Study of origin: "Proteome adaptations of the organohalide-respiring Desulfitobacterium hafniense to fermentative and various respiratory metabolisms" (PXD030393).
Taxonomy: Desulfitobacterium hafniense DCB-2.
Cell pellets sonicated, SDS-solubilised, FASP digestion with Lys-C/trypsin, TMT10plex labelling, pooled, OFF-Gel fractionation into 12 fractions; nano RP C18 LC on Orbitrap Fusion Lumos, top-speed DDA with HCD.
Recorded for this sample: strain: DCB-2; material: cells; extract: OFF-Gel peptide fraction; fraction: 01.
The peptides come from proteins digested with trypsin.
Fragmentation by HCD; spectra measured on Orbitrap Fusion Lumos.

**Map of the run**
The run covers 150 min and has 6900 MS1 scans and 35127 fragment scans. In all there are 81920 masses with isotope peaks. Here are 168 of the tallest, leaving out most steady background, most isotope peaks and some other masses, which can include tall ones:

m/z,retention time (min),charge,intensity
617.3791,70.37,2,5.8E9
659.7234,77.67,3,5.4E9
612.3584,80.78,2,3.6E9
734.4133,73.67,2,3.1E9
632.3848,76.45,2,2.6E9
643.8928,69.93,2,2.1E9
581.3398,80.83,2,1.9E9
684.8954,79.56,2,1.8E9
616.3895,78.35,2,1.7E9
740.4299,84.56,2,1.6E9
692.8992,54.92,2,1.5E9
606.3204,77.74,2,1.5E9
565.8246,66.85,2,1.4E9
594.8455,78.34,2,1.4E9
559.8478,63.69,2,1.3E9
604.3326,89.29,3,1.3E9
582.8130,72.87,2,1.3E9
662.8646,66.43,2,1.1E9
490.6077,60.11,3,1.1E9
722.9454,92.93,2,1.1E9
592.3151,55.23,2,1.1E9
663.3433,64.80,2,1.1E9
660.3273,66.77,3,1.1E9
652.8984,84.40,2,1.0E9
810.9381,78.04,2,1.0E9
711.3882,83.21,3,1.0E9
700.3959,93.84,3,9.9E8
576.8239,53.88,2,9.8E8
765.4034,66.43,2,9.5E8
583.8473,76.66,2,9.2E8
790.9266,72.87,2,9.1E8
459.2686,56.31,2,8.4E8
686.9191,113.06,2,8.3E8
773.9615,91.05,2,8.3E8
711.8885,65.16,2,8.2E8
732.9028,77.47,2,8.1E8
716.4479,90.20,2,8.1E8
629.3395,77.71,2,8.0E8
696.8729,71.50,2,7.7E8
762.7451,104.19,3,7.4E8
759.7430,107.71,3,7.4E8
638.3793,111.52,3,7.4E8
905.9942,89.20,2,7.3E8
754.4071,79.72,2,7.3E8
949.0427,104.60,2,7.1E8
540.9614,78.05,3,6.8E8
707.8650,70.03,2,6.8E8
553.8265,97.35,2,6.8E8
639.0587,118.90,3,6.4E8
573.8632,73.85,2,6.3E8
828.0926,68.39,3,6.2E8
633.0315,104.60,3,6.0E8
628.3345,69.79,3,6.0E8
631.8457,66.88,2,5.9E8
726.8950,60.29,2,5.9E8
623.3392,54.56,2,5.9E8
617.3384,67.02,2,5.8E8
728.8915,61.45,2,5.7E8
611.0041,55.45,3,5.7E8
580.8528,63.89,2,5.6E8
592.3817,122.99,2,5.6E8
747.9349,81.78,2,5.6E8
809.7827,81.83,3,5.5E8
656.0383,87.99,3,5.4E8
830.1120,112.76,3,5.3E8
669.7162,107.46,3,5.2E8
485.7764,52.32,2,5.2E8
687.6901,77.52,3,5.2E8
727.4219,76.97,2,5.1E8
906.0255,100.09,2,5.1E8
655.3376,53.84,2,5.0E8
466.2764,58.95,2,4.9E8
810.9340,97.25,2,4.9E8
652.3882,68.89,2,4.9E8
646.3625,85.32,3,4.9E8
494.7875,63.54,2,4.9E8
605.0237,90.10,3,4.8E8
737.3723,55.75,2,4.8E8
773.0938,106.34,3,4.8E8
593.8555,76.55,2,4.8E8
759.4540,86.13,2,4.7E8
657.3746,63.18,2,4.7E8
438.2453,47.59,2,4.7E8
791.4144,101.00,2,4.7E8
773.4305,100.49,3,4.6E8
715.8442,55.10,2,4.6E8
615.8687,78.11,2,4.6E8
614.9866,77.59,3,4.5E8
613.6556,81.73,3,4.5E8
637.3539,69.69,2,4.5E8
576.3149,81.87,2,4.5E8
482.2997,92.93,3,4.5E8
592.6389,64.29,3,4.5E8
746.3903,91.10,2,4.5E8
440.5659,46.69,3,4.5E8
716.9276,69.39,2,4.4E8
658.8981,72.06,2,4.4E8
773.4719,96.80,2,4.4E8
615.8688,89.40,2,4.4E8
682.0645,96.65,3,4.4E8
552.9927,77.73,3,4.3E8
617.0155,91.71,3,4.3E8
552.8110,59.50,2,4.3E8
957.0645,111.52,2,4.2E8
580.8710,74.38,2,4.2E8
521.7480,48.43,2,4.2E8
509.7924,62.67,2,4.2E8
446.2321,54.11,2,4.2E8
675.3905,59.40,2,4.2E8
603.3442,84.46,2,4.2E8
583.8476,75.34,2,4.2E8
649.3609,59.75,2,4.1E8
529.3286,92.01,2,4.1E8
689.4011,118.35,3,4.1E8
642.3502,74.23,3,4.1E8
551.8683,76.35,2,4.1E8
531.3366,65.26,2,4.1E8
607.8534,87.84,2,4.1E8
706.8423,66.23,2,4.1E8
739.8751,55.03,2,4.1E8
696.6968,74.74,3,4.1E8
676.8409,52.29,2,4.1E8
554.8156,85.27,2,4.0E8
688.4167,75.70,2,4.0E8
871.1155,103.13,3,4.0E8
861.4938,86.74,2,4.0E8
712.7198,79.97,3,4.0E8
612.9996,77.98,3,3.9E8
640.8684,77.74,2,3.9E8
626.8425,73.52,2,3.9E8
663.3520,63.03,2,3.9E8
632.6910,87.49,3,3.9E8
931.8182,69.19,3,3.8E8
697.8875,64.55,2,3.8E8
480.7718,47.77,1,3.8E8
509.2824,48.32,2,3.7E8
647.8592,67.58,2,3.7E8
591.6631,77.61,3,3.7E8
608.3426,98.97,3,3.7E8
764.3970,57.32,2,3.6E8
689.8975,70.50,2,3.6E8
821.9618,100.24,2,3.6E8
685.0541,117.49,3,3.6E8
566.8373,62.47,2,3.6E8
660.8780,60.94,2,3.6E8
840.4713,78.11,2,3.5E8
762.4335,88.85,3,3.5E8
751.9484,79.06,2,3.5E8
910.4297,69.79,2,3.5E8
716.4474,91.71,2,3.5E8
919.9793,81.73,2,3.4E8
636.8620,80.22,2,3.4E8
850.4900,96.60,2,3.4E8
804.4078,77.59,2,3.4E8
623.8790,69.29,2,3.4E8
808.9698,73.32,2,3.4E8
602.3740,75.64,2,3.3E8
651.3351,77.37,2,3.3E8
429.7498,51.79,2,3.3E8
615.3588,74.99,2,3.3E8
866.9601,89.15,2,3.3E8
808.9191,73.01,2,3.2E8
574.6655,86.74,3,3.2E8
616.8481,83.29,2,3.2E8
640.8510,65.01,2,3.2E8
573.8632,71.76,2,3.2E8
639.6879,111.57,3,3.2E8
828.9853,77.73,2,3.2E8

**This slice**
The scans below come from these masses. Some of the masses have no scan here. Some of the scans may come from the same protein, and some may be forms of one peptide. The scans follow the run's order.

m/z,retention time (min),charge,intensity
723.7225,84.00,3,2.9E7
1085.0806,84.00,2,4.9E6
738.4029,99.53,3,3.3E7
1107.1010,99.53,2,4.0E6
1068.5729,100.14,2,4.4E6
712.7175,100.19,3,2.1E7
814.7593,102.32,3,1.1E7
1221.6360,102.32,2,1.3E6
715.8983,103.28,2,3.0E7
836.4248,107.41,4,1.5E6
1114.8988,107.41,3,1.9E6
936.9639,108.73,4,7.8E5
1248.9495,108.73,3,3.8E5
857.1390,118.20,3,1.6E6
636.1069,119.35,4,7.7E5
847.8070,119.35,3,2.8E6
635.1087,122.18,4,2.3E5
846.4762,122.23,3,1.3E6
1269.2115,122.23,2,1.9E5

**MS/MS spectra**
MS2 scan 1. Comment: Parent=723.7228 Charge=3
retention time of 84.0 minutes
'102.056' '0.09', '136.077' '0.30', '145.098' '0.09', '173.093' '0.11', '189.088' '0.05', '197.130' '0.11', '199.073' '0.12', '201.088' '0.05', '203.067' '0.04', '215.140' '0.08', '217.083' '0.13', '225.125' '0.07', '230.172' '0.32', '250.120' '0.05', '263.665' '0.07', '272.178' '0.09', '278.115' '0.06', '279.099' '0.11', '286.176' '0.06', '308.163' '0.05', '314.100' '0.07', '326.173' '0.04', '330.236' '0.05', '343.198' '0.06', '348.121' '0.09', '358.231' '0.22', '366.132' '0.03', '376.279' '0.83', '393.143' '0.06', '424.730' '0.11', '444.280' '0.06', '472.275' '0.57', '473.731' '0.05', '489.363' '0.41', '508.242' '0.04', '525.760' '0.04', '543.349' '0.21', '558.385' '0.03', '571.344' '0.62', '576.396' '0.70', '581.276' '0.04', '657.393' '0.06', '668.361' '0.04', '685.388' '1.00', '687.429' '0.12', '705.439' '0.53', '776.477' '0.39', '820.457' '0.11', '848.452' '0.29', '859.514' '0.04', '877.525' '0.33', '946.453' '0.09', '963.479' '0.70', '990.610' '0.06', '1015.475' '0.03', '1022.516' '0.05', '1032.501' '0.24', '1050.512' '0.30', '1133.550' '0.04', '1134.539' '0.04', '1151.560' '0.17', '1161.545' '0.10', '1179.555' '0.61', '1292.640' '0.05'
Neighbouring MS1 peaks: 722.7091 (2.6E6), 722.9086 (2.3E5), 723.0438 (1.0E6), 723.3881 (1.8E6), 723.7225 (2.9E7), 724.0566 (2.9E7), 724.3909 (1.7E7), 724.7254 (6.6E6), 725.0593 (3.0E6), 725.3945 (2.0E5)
Assigned peaks:
- 376.279: y1
- 489.363: y2
- 576.396: y3
- 705.439: y4
- 776.477: y5
- 877.525: y6
- 990.610: y7
- 358.231: b1
- 472.275: b2
- 571.344: b3
- 685.388: b4
- 848.452: b5
- 963.479: b6
- 1050.512: b7
- 1179.555: b8
- 1292.640: b9
- 558.385: y3-H2O
- 687.429: y4-H2O
- 859.514: y6-H2O
- 668.361: b4-NH3
- 946.453: b6-NH3
- 1032.501: b7-H2O
- 1161.545: b8-H2O
- 330.236: a1
- 444.280: a2
- 543.349: a3
- 657.393: a4
- 820.457: a5
- 1022.516: a7
- 1151.560: a8
- 145.098: internal-TA-CO
- 173.093: internal-TA
- 189.088: internal-SE-CO
- 197.130: internal-LT-H2O
- 199.073: internal-SE-H2O
- 201.088: internal-AE
- 203.067: internal-DS
- 215.140: internal-LT
- 217.083: internal-SE
- 250.120: internal-NY-CO
- 278.115: internal-NY
- 279.099: internal-YD
- 286.176: internal-LTA
- 348.121: internal-YDS-H2O
- 366.132: internal-YDS
- 393.143: internal-NYD
- 102.056: imm E
- 136.077: imm Y
- 230.172: cleaved tag
What it could be:
1) (tmt)-QNVNYDSELTAESLK(tmt): very strong
Protein: Pyruvate, phosphate dikinase (Dhaf_4251, B8FUI7)

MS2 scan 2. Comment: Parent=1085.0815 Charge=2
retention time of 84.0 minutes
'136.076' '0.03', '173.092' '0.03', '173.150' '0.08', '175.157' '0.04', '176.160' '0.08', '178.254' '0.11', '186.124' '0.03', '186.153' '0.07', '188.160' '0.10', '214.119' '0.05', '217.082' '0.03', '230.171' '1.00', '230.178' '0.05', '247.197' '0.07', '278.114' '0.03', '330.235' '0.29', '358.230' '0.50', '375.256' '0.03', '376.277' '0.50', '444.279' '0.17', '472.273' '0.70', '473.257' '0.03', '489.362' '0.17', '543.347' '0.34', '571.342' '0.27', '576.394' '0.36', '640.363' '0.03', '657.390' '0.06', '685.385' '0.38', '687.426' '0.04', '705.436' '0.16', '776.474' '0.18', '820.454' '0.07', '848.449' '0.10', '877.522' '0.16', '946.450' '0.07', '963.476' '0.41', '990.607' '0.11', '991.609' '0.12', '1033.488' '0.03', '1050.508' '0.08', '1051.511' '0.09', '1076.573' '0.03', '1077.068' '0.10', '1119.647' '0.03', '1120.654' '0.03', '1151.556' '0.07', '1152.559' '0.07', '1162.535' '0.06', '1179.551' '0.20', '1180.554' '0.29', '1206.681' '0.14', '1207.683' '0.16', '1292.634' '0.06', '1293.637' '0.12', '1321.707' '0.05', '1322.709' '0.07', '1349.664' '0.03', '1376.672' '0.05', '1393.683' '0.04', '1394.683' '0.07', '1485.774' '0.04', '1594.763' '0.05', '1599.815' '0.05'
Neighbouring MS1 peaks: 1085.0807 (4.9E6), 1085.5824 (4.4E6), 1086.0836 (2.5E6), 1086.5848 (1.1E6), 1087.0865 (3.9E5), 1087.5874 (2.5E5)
Same neutral mass as scan 1, at another charge and at about the same time. Shared peaks include scan 1's b9, y1, y2, y3, y4, y5, y6 and y7.
Assigned peaks:
- 376.277: y1
- 489.362: y2
- 576.394: y3
- 705.436: y4
- 776.474: y5
- 877.522: y6
- 990.607: y7
- 1119.647: y8
- 1206.681: y9
- 1321.707: y10
- 358.230: b1
- 472.273: b2
- 571.342: b3
- 685.385: b4
- 848.449: b5
- 963.476: b6
- 1050.508: b7
- 1179.551: b8
- 1292.634: b9
- 1393.683: b10
- 687.426: y4-H2O
- 946.450: b6-NH3
- 1033.488: b7-NH3
- 1162.535: b8-NH3
- 330.235: a1
- 444.279: a2
- 543.347: a3
- 657.390: a4
- 820.454: a5
- 1151.556: a8
- 1076.573: prec-NH3(2+)
- 173.092: internal-TA
- 186.124: internal-NV-CO
- 214.119: internal-NV
- 217.082: internal-SE
- 278.114: internal-NY
- 136.076: imm Y
- 230.171: cleaved tag
- 991.609: y7 iso1
- 1051.511: b7 iso1
- 1120.654: y8 iso1
- 1152.559: a8 iso1
- 1180.554: b8 iso1
- 1207.683: y9 iso1
- 1322.709: y10 iso1
What it could be:
1) (tmt)-QNVNYDSELTAESLK(tmt): very strong
Protein: Pyruvate, phosphate dikinase (Dhaf_4251, B8FUI7)

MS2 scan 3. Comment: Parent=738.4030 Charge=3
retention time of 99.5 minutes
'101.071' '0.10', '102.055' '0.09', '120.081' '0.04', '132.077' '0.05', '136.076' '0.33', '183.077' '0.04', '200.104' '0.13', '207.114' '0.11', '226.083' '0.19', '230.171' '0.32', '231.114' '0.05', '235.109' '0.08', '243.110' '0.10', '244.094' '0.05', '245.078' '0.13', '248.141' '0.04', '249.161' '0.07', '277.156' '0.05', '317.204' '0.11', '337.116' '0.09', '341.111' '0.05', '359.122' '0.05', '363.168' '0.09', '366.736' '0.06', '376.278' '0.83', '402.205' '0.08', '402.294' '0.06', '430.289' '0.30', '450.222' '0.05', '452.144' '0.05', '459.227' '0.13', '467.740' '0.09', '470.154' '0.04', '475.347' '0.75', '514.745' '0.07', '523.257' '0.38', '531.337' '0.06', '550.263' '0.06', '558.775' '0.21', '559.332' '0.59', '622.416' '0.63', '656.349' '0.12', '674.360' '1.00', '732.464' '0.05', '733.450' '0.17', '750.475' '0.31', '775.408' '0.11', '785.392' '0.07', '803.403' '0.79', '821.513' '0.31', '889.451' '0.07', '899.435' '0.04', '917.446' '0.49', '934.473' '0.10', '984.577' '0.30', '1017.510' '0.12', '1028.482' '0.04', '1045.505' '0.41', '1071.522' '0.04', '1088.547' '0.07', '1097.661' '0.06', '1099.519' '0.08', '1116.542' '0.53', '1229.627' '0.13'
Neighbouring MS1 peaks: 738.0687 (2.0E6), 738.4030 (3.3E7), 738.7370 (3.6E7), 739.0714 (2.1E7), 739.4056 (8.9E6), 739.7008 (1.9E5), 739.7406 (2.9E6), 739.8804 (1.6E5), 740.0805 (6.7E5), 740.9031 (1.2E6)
Assigned peaks:
- 376.278: y1
- 475.347: y2
- 622.416: y3
- 750.475: y4
- 821.513: y5
- 984.577: y6
- 1097.661: y7
- 317.204: b1
- 430.289: b2
- 559.332: b3
- 674.360: b4
- 803.403: b5
- 917.446: b6
- 1045.505: b7
- 1116.542: b8
- 1229.627: b9
- 732.464: y4-H2O
- 733.450: y4-NH3
- 656.349: b4-H2O
- 785.392: b5-H2O
- 899.435: b6-H2O
- 1028.482: b7-NH3
- 1099.519: b8-NH3
- 402.294: a2
- 531.337: a3
- 775.408: a5
- 889.451: a6
- 1017.510: a7
- 1088.547: a8
- 200.104: internal-QA
- 207.114: internal-YA-CO
- 226.083: internal-EN-H2O
- 235.109: internal-YA
- 243.110: internal-NQ
- 244.094: internal-EN
- 245.078: internal-ED
- 249.161: internal-IY-CO
- 277.156: internal-IY
- 341.111: internal-DEN-H2O
- 359.122: internal-DEN
- 363.168: internal-YAQ
- 101.071: imm Q
- 102.055: imm E
- 120.081: imm F
- 136.076: imm Y
- 230.171: cleaved tag
What it could be:
1) (tmt)-SLEDENQAIYAQFVK(tmt): very strong
Protein: Pyruvate, phosphate dikinase (Dhaf_4251, B8FUI7)

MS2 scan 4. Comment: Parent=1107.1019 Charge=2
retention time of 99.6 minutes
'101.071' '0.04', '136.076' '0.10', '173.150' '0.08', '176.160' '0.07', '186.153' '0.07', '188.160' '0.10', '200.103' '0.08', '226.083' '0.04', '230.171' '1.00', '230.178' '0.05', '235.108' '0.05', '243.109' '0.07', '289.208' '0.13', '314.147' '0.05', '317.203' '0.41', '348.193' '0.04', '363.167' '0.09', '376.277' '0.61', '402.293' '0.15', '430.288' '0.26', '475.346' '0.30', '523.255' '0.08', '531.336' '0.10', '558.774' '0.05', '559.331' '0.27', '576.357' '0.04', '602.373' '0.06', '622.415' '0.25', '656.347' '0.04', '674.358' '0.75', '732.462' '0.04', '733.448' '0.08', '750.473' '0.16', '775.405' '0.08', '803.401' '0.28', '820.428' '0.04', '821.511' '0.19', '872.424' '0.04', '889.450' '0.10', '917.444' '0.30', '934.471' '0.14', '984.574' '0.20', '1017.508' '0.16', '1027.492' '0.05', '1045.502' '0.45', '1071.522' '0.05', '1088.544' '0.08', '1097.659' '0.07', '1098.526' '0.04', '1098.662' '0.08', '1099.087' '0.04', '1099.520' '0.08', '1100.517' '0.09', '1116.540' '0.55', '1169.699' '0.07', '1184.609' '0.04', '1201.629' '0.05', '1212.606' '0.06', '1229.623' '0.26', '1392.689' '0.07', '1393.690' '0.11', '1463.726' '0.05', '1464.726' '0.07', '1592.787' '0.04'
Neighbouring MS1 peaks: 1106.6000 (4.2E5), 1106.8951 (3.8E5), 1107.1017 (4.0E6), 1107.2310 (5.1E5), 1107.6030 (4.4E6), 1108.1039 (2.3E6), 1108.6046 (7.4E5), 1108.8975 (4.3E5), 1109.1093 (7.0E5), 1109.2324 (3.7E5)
Same neutral mass as scan 3, in a different charge state and at about the same time. The peaks in common include that scan's b9, y1, y2, y3, y4, y5, y6 and y7.
Assigned peaks:
- 376.277: y1
- 475.346: y2
- 622.415: y3
- 750.473: y4
- 821.511: y5
- 984.574: y6
- 1097.659: y7
- 317.203: b1
- 430.288: b2
- 559.331: b3
- 674.358: b4
- 803.401: b5
- 917.444: b6
- 1045.502: b7
- 1116.540: b8
- 1229.623: b9
- 1392.689: b10
- 1463.726: b11
- 732.462: y4-H2O
- 733.448: y4-NH3
- 656.347: b4-H2O
- 1027.492: b7-H2O
- 1098.526: b8-H2O
- 1099.520: b8-NH3
- 1212.606: b9-NH3
- 289.208: a1
- 402.293: a2
- 531.336: a3
- 775.405: a5
- 889.450: a6
- 1017.508: a7
- 1088.544: a8
- 1201.629: a9
- 200.103: internal-QA
- 235.108: internal-YA
- 243.109: internal-NQ
- 314.147: internal-NQA
- 348.193: internal-AIY
- 363.167: internal-YAQ
- 101.071: imm Q
- 136.076: imm Y
- 230.171: cleaved tag
- 1098.662: y7 iso1
- 1100.517: b8-NH3 iso1
- 1393.690: b10 iso1
- 1464.726: b11 iso1
What it could be:
1) (tmt)-SLEDENQAIYAQFVK(tmt): very strong
Protein: Pyruvate, phosphate dikinase (Dhaf_4251, B8FUI7)

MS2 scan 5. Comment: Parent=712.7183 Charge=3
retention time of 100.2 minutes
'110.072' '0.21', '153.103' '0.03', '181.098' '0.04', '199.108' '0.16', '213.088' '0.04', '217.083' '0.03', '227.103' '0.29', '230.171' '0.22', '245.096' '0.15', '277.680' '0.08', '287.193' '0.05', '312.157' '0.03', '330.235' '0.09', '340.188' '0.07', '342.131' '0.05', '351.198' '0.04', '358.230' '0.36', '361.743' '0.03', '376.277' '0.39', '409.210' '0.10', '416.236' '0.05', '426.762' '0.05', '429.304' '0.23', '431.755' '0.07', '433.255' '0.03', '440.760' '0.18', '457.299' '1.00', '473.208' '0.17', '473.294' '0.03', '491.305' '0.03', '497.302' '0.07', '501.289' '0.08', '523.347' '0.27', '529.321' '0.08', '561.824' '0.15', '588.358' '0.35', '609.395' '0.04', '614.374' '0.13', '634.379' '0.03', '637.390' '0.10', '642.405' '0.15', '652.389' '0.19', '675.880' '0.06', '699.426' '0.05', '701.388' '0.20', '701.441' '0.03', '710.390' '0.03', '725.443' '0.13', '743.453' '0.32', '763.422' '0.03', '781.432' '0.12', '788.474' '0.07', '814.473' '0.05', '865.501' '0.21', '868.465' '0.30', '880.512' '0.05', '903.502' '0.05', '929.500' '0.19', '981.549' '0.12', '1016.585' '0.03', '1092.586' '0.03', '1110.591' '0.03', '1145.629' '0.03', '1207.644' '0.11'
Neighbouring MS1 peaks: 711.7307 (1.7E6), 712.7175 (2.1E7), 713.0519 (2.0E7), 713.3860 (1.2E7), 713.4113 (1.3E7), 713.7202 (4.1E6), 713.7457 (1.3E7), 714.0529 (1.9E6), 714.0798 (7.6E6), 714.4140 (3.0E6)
Assigned peaks:
- 376.277: y1
- 523.347: y2
- 652.389: y3
- 781.432: y4
- 868.465: y5
- 981.549: y6
- 1110.591: y7
- 1207.644: y8
- 287.193: b1
- 358.230: b2
- 457.299: b3
- 701.388: b5
- 814.473: b6
- 929.500: b7
- 634.379: y3-H2O
- 763.422: y4-H2O
- 1092.586: y7-H2O
- 637.390: b5-CH4SO
- 865.501: b7-CH4SO
- 330.235: a2
- 429.304: a3
- 199.108: internal-PE-CO
- 213.088: internal-DP
- 217.083: internal-SE
- 227.103: internal-PE
- 245.096: internal-PM(ox)
- 340.188: internal-PEL
- 342.131: internal-DPE
- 473.208: internal-PM(ox)ID
- 230.171: cleaved tag
What it could be:
1) (tmt)-GAVPM(ox)IDPELSEEFK(tmt): very strong
Protein: Pyruvate, phosphate dikinase (Dhaf_4251, B8FUI7)

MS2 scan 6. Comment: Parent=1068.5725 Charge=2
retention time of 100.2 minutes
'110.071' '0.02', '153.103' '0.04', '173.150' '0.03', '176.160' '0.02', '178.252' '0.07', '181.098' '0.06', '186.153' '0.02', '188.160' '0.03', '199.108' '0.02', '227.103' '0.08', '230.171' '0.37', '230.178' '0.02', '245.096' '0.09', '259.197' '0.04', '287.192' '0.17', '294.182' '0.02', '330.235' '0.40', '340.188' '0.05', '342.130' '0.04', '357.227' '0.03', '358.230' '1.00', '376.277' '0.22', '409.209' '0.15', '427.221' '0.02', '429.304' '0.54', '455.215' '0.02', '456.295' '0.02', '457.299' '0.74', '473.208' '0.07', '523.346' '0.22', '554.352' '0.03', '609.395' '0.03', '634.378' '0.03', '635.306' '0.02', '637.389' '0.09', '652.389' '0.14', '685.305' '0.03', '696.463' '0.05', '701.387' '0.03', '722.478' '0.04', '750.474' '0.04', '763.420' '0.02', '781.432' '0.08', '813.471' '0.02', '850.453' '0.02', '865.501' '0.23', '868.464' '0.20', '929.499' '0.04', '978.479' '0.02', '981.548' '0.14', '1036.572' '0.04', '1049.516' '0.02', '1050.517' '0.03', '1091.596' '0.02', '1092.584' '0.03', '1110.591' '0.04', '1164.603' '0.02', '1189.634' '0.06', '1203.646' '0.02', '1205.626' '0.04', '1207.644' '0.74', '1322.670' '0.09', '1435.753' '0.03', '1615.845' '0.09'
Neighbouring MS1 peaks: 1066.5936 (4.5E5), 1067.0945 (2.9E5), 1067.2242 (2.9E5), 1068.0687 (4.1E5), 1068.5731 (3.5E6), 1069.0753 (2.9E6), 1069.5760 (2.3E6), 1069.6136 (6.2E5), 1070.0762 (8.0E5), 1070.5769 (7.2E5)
The same neutral mass as scan 5, in a different charge state and at about the same time. Shared peaks include scan 5's y1, y2, y3, y4, y5, y6, y7 and y8.
Assigned peaks:
- 376.277: y1
- 523.346: y2
- 652.389: y3
- 781.432: y4
- 868.464: y5
- 981.548: y6
- 1110.591: y7
- 1207.644: y8
- 1322.670: y9
- 1435.753: y10
- 287.192: b1
- 358.230: b2
- 457.299: b3
- 554.352: b4
- 701.387: b5
- 929.499: b7
- 634.378: y3-H2O
- 763.420: y4-H2O
- 850.453: y5-H2O
- 1092.584: y7-H2O
- 1189.634: y8-H2O
- 1615.845: y12-CH4SO
- 637.389: b5-CH4SO
- 750.474: b6-CH4SO
- 865.501: b7-CH4SO
- 1091.596: b9-CH4SO
- 259.197: a1
- 330.235: a2
- 429.304: a3
- 1036.572: prec-CH4SO(2+)
- 199.108: internal-PE-CO
- 227.103: internal-PE
- 245.096: internal-PM(ox)
- 340.188: internal-PEL
- 342.130: internal-DPE
- 427.221: internal-PELS
- 455.215: internal-IDPE
- 473.208: internal-PM(ox)ID
- 685.305: internal-PELSEE
- 230.171: cleaved tag
What it could be:
1) (tmt)-GAVPM(ox)IDPELSEEFK(tmt): very strong
Protein: Pyruvate, phosphate dikinase (Dhaf_4251, B8FUI7)

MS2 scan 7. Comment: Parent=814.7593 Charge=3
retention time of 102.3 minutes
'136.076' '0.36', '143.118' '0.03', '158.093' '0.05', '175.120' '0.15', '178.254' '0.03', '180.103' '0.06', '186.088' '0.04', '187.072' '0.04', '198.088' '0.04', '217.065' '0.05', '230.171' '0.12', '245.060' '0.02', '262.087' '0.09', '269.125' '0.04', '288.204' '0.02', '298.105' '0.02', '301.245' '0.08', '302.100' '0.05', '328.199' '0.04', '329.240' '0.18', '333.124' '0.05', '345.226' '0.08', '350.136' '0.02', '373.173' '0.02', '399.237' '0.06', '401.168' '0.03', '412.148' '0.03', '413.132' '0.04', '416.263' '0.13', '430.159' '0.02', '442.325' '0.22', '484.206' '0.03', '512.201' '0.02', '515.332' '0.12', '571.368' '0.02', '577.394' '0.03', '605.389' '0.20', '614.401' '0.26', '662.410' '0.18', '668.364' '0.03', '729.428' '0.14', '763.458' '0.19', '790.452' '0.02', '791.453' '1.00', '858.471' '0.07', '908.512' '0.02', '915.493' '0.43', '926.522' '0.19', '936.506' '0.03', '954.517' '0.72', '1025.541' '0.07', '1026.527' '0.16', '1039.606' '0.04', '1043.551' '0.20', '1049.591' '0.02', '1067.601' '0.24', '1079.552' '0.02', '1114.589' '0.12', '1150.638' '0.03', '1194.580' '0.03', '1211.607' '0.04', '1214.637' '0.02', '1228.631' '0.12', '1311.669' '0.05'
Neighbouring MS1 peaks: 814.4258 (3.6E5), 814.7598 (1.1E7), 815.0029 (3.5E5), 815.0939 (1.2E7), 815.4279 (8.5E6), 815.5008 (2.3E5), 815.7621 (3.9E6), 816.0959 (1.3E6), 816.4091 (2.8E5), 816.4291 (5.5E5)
Assigned peaks:
- 175.120: y1
- 288.204: y2
- 345.226: y3
- 416.263: y4
- 515.332: y5
- 614.401: y6
- 729.428: y7
- 858.471: y8
- 915.493: y9
- 1043.551: y10
- 1114.589: y11
- 1228.631: y12
- 329.240: b1
- 442.325: b2
- 605.389: b3
- 662.410: b4
- 791.453: b5
- 954.517: b6
- 1067.601: b7
- 1214.637: b8
- 158.093: y1-NH3
- 328.199: y3-NH3
- 399.237: y4-NH3
- 1025.541: y10-H2O
- 1026.527: y10-NH3
- 1211.607: y12-NH3
- 1311.669: y13-CH4SO
- 936.506: b6-H2O
- 1049.591: b7-H2O
- 1150.638: b8-CH4SO
- 301.245: a1
- 577.394: a3
- 763.458: a5
- 926.522: a6
- 1039.606: a7
- 186.088: internal-NA
- 187.072: internal-GE
- 262.087: internal-M(ox)N
- 302.100: internal-GED
- 333.124: internal-M(ox)NA
- 350.136: internal-YGE
- 401.168: internal-GEDV
- 430.159: internal-QGED
- 136.076: imm Y
- 230.171: cleaved tag
What it could be:
1) (tmt)-VLYGEYLM(ox)NAQGEDVVAGIR: very strong
Protein: Pyruvate, phosphate dikinase (Dhaf_4251, B8FUI7)

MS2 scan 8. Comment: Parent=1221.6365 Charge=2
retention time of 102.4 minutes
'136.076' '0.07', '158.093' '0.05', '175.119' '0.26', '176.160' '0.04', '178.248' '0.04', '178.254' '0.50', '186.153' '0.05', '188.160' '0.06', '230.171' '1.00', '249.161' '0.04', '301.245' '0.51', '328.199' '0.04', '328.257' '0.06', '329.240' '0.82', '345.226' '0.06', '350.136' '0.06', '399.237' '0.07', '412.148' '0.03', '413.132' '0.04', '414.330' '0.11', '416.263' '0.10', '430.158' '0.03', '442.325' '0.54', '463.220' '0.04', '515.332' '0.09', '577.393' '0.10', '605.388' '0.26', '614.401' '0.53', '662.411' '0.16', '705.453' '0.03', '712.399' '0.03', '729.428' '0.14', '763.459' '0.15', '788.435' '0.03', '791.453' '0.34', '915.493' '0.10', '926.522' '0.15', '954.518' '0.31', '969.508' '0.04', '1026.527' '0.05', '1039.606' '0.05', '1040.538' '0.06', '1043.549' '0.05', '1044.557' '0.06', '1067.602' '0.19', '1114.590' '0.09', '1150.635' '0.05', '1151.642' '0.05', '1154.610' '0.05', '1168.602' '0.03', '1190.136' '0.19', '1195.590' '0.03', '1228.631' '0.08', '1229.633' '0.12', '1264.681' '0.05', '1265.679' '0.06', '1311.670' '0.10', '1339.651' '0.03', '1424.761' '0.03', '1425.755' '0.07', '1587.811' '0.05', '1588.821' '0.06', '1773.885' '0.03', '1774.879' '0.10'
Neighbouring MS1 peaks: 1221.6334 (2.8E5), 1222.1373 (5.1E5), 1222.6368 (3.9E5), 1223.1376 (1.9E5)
The same neutral mass as scan 7, at another charge and at about the same time. The peaks in common include scan 7's y4, y5, y6, y7, y9, y10, y11 and y12.
Assigned peaks:
- 175.119: y1
- 345.226: y3
- 416.263: y4
- 515.332: y5
- 614.401: y6
- 729.428: y7
- 915.493: y9
- 1043.549: y10
- 1114.590: y11
- 1228.631: y12
- 329.240: b1
- 442.325: b2
- 605.388: b3
- 662.411: b4
- 791.453: b5
- 954.518: b6
- 1067.602: b7
- 158.093: y1-NH3
- 328.199: y3-NH3
- 399.237: y4-NH3
- 712.399: y7-NH3
- 1026.527: y10-NH3
- 1311.670: y13-CH4SO
- 1424.761: y14-CH4SO
- 1587.811: y15-CH4SO
- 1773.885: y17-CH4SO
- 1150.635: b8-CH4SO
- 1264.681: b9-CH4SO
- 301.245: a1
- 414.330: a2
- 577.393: a3
- 763.459: a5
- 926.522: a6
- 1039.606: a7
- 350.136: internal-YGE
- 430.158: internal-QGED
- 463.220: internal-LYGE
- 136.076: imm Y
- 230.171: cleaved tag
- 1044.557: y10 iso1
- 1151.642: b8-CH4SO iso1
- 1229.633: y12 iso1
- 1265.679: b9-CH4SO iso1
- 1588.821: y15-CH4SO iso1
What it could be:
1) (tmt)-VLYGEYLM(ox)NAQGEDVVAGIR: very strong
Protein: Pyruvate, phosphate dikinase (Dhaf_4251, B8FUI7)

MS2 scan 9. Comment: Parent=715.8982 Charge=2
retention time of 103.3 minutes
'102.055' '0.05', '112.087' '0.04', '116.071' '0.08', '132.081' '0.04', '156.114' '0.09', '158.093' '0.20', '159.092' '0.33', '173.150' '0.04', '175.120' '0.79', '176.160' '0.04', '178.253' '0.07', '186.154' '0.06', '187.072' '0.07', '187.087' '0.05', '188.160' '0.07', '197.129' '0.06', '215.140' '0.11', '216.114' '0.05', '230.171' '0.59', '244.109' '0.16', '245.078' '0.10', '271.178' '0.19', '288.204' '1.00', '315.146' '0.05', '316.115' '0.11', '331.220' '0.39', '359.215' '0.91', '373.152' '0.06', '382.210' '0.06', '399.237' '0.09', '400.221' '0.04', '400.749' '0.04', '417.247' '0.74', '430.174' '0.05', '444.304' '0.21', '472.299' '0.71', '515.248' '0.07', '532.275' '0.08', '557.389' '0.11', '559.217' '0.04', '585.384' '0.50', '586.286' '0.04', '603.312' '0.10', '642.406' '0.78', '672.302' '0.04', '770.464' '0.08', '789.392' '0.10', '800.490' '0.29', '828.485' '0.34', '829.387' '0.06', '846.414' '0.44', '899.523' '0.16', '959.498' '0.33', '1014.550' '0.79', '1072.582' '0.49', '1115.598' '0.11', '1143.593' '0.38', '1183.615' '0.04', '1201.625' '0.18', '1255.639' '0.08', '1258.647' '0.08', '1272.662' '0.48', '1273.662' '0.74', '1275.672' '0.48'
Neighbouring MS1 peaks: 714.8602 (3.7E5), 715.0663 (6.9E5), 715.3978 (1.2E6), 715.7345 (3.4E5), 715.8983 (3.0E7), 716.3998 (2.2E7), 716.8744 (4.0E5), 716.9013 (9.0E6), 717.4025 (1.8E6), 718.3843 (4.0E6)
Assigned peaks:
- 175.120: y1
- 288.204: y2
- 417.247: y3
- 532.275: y4
- 603.312: y5
- 789.392: y6
- 846.414: y7
- 959.498: y8
- 1072.582: y9
- 359.215: b1
- 472.299: b2
- 585.384: b3
- 642.406: b4
- 828.485: b5
- 899.523: b6
- 1014.550: b7
- 1143.593: b8
- 158.093: y1-NH3
- 271.178: y2-NH3
- 399.237: y3-H2O
- 400.221: y3-NH3
- 515.248: y4-NH3
- 586.286: y5-NH3
- 829.387: y7-NH3
- 331.220: a1
- 444.304: a2
- 557.389: a3
- 800.490: a5
- 1115.598: a8
- 187.072: internal-AD
- 216.114: internal-GW-CO
- 244.109: internal-GW
- 245.078: internal-DE
- 315.146: internal-GWA
- 316.115: internal-ADE
- 373.152: internal-WAD
- 430.174: internal-GWAD
- 102.055: imm E
- 112.087: imm R-NH3
- 159.092: imm W
- 230.171: cleaved tag
What it could be:
1) (tmt)-ELLGWADEIR: very strong
Protein: Pyruvate, phosphate dikinase (Dhaf_4251, B8FUI7)

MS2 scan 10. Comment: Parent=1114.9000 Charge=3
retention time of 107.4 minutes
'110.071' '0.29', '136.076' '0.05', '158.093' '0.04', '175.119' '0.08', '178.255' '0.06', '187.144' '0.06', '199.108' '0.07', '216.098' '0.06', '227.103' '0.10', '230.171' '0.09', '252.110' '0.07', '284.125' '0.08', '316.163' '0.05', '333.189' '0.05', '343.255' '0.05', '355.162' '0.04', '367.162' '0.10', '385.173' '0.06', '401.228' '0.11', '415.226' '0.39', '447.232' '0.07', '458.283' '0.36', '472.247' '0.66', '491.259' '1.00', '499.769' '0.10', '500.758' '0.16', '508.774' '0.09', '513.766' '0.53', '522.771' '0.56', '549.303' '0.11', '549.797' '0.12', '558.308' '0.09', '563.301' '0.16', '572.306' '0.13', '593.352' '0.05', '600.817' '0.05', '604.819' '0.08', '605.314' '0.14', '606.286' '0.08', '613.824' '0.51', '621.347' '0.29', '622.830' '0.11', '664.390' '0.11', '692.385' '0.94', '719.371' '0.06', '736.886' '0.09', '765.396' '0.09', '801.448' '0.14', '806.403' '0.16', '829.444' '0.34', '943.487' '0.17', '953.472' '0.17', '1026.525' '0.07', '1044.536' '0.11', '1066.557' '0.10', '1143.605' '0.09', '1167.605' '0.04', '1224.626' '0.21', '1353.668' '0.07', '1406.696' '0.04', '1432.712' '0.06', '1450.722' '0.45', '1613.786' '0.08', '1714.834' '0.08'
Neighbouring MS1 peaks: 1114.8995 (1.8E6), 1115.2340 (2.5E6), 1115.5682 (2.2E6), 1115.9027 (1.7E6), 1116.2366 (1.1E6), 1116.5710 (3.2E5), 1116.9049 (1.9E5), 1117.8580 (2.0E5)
Assigned peaks:
- 175.119: y1
- 333.189: y3
- 491.259: y5
- 606.286: y6
- 719.371: y7
- 806.403: y8
- 953.472: y9
- 1066.557: y10
- 1167.605: y11
- 1224.626: y12
- 1353.668: y13
- 1450.722: y14
- 1613.786: y15
- 1714.834: y16
- 343.255: b1
- 458.283: b2
- 621.347: b3
- 692.385: b4
- 829.444: b5
- 415.226: b5(2+)
- 943.487: b6
- 472.247: b6(2+)
- 1044.536: b7
- 522.771: b7(2+)
- 1143.605: b8
- 572.306: b8(2+)
- 622.830: b9(2+)
- 736.886: b11(2+)
- 765.396: b12(2+)
- 158.093: y1-NH3
- 316.163: y3-NH3
- 1432.712: y14-H2O
- 1026.525: b7-H2O
- 513.766: b7-H2O(2+)
- 563.301: b8-H2O(2+)
- 613.824: b9-H2O(2+)
- 593.352: a3
- 664.390: a4
- 801.448: a5
- 199.108: internal-PE-CO
- 216.098: internal-NT
- 227.103: internal-PE
- 252.110: internal-HN
- 284.125: internal-PEG
- 385.173: internal-PEGT
- 110.071: imm H
- 136.076: imm Y
- 230.171: cleaved tag
What it could be:
1) (tmt)-IDYAHNTVTIDGVTYPEGTLFSIDGTTGR: very strong
Protein: Pyruvate, phosphate dikinase (Dhaf_4251, B8FUI7)

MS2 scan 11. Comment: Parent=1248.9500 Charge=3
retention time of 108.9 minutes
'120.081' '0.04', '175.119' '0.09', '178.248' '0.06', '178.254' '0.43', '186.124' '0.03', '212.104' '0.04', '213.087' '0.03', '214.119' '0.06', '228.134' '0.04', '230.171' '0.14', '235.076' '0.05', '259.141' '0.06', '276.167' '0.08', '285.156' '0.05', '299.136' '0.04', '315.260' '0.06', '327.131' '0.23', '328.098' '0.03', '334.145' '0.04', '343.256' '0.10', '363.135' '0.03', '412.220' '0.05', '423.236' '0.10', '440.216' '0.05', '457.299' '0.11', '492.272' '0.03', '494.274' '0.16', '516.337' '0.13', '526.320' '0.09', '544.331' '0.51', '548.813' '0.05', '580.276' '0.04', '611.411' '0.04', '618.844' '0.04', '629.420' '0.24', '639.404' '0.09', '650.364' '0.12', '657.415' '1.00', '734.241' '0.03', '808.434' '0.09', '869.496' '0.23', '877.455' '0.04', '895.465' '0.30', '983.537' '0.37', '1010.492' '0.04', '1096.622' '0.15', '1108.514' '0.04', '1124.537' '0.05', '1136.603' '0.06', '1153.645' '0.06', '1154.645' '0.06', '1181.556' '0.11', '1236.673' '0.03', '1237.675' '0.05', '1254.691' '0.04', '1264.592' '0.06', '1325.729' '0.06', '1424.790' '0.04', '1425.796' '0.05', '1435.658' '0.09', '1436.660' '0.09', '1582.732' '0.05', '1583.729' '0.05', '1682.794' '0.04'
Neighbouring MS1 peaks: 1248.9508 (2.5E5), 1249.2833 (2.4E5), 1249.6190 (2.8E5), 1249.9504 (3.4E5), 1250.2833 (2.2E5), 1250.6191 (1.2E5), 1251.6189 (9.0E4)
Assigned peaks:
- 175.119: y1
- 276.167: y2
- 423.236: y3
- 494.274: y4
- 650.364: y6
- 808.434: y8
- 895.465: y9
- 1010.492: y10
- 1124.537: y11
- 1181.556: y12
- 343.256: b1
- 457.299: b2
- 544.331: b3
- 657.415: b4
- 869.496: b6
- 983.537: b7
- 1096.622: b8
- 1153.645: b9
- 1254.691: b10
- 1325.729: b11
- 1424.790: b12
- 259.141: y2-NH3
- 877.455: y9-H2O
- 1264.592: y13-CH4SO
- 1435.658: y15-CH4SO
- 1582.732: y16-CH4SO
- 526.320: b3-H2O
- 639.404: b4-H2O
- 1236.673: b10-H2O
- 1237.675: b10-NH3
- 315.260: a1
- 516.337: a3
- 629.420: a4
- 186.124: internal-VN-CO
- 213.087: internal-PD
- 214.119: internal-VN
- 228.134: internal-NI
- 235.076: internal-SM(ox)
- 285.156: internal-NIG
- 327.131: internal-PDN
- 334.145: internal-SM(ox)V
- 363.135: internal-QSM(ox)
- 412.220: internal-NSIP
- 440.216: internal-IPDN
- 120.081: imm F
- 230.171: cleaved tag
- 1154.645: b9 iso1
- 1425.796: b12 iso1
- 1436.660: y15-CH4SO iso1
- 1583.729: y16-CH4SO iso1
What it could be:
1) (tmt)-INSIPDNIGTAVNVQSM(ox)VFGNM(ox)GNDSGTGVAFTR: very strong
Protein: Pyruvate, phosphate dikinase (Dhaf_4251, B8FUI7)

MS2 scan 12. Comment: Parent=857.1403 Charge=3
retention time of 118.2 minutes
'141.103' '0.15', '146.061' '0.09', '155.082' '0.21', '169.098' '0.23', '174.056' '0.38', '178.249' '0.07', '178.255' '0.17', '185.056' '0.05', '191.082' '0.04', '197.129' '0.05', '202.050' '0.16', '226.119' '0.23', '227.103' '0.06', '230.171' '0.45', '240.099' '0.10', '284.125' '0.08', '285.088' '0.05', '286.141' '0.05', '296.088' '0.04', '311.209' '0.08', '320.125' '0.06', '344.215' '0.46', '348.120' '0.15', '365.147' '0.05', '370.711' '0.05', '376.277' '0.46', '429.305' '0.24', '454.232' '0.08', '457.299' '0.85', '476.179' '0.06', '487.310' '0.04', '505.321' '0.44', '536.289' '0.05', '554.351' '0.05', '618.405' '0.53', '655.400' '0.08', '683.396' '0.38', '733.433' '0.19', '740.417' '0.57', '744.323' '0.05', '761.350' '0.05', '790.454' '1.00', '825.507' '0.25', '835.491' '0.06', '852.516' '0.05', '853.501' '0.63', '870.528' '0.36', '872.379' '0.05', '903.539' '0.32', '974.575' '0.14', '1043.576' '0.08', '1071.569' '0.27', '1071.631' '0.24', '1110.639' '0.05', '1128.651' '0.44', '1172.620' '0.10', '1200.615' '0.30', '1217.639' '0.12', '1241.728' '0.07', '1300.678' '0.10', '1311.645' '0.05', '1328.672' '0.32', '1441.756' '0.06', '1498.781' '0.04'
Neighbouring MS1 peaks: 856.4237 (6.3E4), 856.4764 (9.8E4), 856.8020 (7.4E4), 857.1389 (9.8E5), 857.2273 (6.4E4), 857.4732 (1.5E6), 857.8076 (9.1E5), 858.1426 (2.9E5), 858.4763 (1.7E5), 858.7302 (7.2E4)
Assigned peaks:
- 376.277: y1
- 505.321: y2
- 618.405: y3
- 733.433: y4
- 790.454: y5
- 903.539: y6
- 974.575: y7
- 1071.631: y8
- 1128.651: y9
- 1241.728: y10
- 344.215: b1
- 457.299: b2
- 554.351: b3
- 683.396: b4
- 740.417: b5
- 853.501: b6
- 1071.569: b7
- 1200.615: b8
- 1328.672: b9
- 1441.756: b10
- 1498.781: b11
- 487.310: y2-H2O
- 1110.639: y9-H2O
- 835.491: b6-H2O
- 1311.645: b9-NH3
- 429.305: a2
- 655.400: a4
- 825.507: a6
- 1043.576: a7
- 1172.620: a8
- 1300.678: a9
- 141.103: internal-PA-CO
- 155.082: internal-GP
- 169.098: internal-PA
- 226.119: internal-GPA
- 227.103: internal-PE
- 284.125: internal-PEG
- 286.141: internal-LGD
- 320.125: internal-W(diox)E-CO
- 348.120: internal-W(diox)E
- 454.232: internal-PALGD
- 476.179: internal-W(diox)EQ
- 744.323: internal-PEGLW(diox)E
- 230.171: cleaved tag
What it could be:
1) (tmt)-NLPEGLW(diox)EQIGPALGDIEK(tmt): strong
Protein: Pyruvate, phosphate dikinase (Dhaf_4251, B8FUI7)

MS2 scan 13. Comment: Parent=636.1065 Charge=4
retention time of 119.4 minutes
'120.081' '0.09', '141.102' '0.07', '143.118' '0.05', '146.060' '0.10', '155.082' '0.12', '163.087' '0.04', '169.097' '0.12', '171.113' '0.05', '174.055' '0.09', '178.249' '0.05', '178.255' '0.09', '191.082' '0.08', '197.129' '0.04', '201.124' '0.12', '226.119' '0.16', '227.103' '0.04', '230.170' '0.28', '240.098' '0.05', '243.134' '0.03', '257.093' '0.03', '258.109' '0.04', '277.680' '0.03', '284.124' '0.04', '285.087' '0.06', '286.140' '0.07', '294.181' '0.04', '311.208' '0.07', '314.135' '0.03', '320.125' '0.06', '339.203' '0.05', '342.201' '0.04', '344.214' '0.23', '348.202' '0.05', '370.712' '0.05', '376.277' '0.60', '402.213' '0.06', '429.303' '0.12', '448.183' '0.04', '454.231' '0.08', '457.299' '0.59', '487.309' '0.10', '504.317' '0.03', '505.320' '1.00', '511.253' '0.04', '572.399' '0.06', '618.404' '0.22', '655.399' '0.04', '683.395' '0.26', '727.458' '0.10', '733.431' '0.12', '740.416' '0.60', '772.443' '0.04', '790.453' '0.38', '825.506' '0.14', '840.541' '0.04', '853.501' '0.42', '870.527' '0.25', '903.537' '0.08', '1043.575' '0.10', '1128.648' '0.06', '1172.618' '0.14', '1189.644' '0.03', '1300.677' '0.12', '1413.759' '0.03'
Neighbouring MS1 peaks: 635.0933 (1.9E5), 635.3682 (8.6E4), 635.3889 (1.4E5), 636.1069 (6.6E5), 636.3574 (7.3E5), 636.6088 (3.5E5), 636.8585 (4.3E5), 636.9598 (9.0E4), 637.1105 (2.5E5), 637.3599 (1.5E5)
Relative to scan 12, this peptide measures about 28.00 Da lighter. Shared peaks include scan 12's b6, y1, y2, y3, y4, y5, y6 and y9. Moved by the same mass: that scan's b7 to 1043.575, b8 to 1172.618, b9 to 1300.677, b10 to 1413.759.
Assigned peaks:
- 376.277: y1
- 505.320: y2
- 618.404: y3
- 733.431: y4
- 790.453: y5
- 903.537: y6
- 1128.648: y9
- 344.214: b1
- 457.299: b2
- 683.395: b4
- 740.416: b5
- 853.501: b6
- 1043.575: b7
- 1172.618: b8
- 1300.677: b9
- 1413.759: b10
- 487.309: y2-H2O
- 772.443: y5-H2O
- 429.303: a2
- 655.399: a4
- 825.506: a6
- 141.102: internal-PA-CO
- 143.118: internal-GL-CO
- 155.082: internal-GP
- 169.097: internal-PA
- 171.113: internal-GL
- 226.119: internal-GPA
- 227.103: internal-PE
- 240.098: internal-EQ-H2O
- 243.134: internal-IE
- 258.109: internal-EQ
- 284.124: internal-PEG
- 286.140: internal-LGD
- 320.125: internal-W(kyn)E
- 339.203: internal-IGPA
- 448.183: internal-W(kyn)EQ
- 454.231: internal-PALGD
- 230.170: cleaved tag
What it could be:
1) (tmt)-NLPEGLW(kyn)EQIGPALGDIEK(tmt): strong
Protein: Pyruvate, phosphate dikinase (Dhaf_4251, B8FUI7)

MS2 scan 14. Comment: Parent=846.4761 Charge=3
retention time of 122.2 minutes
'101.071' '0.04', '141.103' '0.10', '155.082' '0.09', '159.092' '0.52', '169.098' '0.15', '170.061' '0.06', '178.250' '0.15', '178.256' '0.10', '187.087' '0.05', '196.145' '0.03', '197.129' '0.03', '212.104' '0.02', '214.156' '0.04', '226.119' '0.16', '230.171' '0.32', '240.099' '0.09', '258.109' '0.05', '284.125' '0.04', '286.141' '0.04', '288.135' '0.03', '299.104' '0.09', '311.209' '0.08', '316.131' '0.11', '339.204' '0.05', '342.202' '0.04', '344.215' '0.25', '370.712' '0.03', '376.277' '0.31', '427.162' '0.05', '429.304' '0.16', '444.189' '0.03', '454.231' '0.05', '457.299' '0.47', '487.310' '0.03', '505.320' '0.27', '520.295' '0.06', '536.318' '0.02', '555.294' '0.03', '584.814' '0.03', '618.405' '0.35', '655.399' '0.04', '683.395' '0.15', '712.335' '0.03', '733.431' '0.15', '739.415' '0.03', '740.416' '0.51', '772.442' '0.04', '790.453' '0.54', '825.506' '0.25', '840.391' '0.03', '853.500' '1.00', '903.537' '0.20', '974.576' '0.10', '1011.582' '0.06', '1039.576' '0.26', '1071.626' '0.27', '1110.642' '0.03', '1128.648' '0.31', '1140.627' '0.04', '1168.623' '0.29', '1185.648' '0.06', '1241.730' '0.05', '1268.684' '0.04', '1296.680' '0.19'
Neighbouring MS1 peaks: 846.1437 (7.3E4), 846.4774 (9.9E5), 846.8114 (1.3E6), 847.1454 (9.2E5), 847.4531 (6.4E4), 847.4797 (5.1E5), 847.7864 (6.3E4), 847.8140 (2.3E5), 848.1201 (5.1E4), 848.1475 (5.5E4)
Relative to scan 13, the neutral mass is about 3.99 Da lighter. The peaks in common include scan 13's b6, y1, y2, y3, y4, y5, y6 and y9. Moved by the same mass: that scan's b7 to 1039.576, b8 to 1168.623, b9 to 1296.680.
Assigned peaks:
- 376.277: y1
- 505.320: y2
- 618.405: y3
- 733.431: y4
- 790.453: y5
- 903.537: y6
- 974.576: y7
- 1071.626: y8
- 536.318: y8(2+)
- 1128.648: y9
- 1241.730: y10
- 344.215: b1
- 457.299: b2
- 683.395: b4
- 740.416: b5
- 853.500: b6
- 1039.576: b7
- 1168.623: b8
- 1296.680: b9
- 487.310: y2-H2O
- 772.442: y5-H2O
- 1110.642: y9-H2O
- 429.304: a2
- 655.399: a4
- 825.506: a6
- 1011.582: a7
- 1140.627: a8
- 1268.684: a9
- 141.103: internal-PA-CO
- 155.082: internal-GP
- 169.098: internal-PA
- 226.119: internal-GPA
- 240.099: internal-EQ-H2O
- 258.109: internal-EQ
- 284.125: internal-PEG
- 286.141: internal-LGD
- 288.135: internal-WE-CO
- 316.131: internal-WE
- 339.204: internal-IGPA
- 444.189: internal-WEQ
- 454.231: internal-PALGD
- 712.335: internal-PEGLWE
- 101.071: imm Q
- 159.092: imm W
- 230.171: cleaved tag
What it could be:
1) (tmt)-NLPEGLWEQIGPALGDIEK(tmt): very strong
Protein: Pyruvate, phosphate dikinase (Dhaf_4251, B8FUI7)

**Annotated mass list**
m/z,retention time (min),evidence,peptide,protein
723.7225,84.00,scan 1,(tmt)-QNVNYDSELTAESLK(tmt),"Pyruvate, phosphate dikinase (B8FUI7)"
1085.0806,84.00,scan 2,(tmt)-QNVNYDSELTAESLK(tmt),"Pyruvate, phosphate dikinase (B8FUI7)"
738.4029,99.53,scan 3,(tmt)-SLEDENQAIYAQFVK(tmt),"Pyruvate, phosphate dikinase (B8FUI7)"
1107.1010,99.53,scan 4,(tmt)-SLEDENQAIYAQFVK(tmt),"Pyruvate, phosphate dikinase (B8FUI7)"
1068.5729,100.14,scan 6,(tmt)-GAVPM(ox)IDPELSEEFK(tmt),"Pyruvate, phosphate dikinase (B8FUI7)"
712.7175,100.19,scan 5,(tmt)-GAVPM(ox)IDPELSEEFK(tmt),"Pyruvate, phosphate dikinase (B8FUI7)"
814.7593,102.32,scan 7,(tmt)-VLYGEYLM(ox)NAQGEDVVAGIR,"Pyruvate, phosphate dikinase (B8FUI7)"
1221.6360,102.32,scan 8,(tmt)-VLYGEYLM(ox)NAQGEDVVAGIR,"Pyruvate, phosphate dikinase (B8FUI7)"
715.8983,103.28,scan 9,(tmt)-ELLGWADEIR,"Pyruvate, phosphate dikinase (B8FUI7)"
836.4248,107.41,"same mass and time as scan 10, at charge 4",(tmt)-IDYAHNTVTIDGVTYPEGTLFSIDGTTGR,"Pyruvate, phosphate dikinase (B8FUI7)"
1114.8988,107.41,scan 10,(tmt)-IDYAHNTVTIDGVTYPEGTLFSIDGTTGR,"Pyruvate, phosphate dikinase (B8FUI7)"
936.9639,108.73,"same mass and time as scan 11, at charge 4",(tmt)-INSIPDNIGTAVNVQSM(ox)VFGNM(ox)GNDSGTGVAFTR,"Pyruvate, phosphate dikinase (B8FUI7)"
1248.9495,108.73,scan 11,(tmt)-INSIPDNIGTAVNVQSM(ox)VFGNM(ox)GNDSGTGVAFTR,"Pyruvate, phosphate dikinase (B8FUI7)"
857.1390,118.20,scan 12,(tmt)-NLPEGLW(diox)EQIGPALGDIEK(tmt),"Pyruvate, phosphate dikinase (B8FUI7)"
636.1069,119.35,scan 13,(tmt)-NLPEGLW(kyn)EQIGPALGDIEK(tmt),"Pyruvate, phosphate dikinase (B8FUI7)"
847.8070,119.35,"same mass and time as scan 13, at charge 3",(tmt)-NLPEGLW(kyn)EQIGPALGDIEK(tmt),"Pyruvate, phosphate dikinase (B8FUI7)"
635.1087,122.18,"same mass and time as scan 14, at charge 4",(tmt)-NLPEGLWEQIGPALGDIEK(tmt),"Pyruvate, phosphate dikinase (B8FUI7)"
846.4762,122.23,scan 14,(tmt)-NLPEGLWEQIGPALGDIEK(tmt),"Pyruvate, phosphate dikinase (B8FUI7)"
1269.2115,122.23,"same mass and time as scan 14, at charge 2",(tmt)-NLPEGLWEQIGPALGDIEK(tmt),"Pyruvate, phosphate dikinase (B8FUI7)"

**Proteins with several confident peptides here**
- Scans 1, 2, 3, 4, 5, 6, 7, 8, 9, 10, 11, 12, 13 and 14: 8 peptides of Pyruvate, phosphate dikinase (Dhaf_4251, B8FUI7). These scans cover residues 57-75, 164-178, 226-259, 267-286, 293-307, 474-502 and 506-530 of its 882 residues.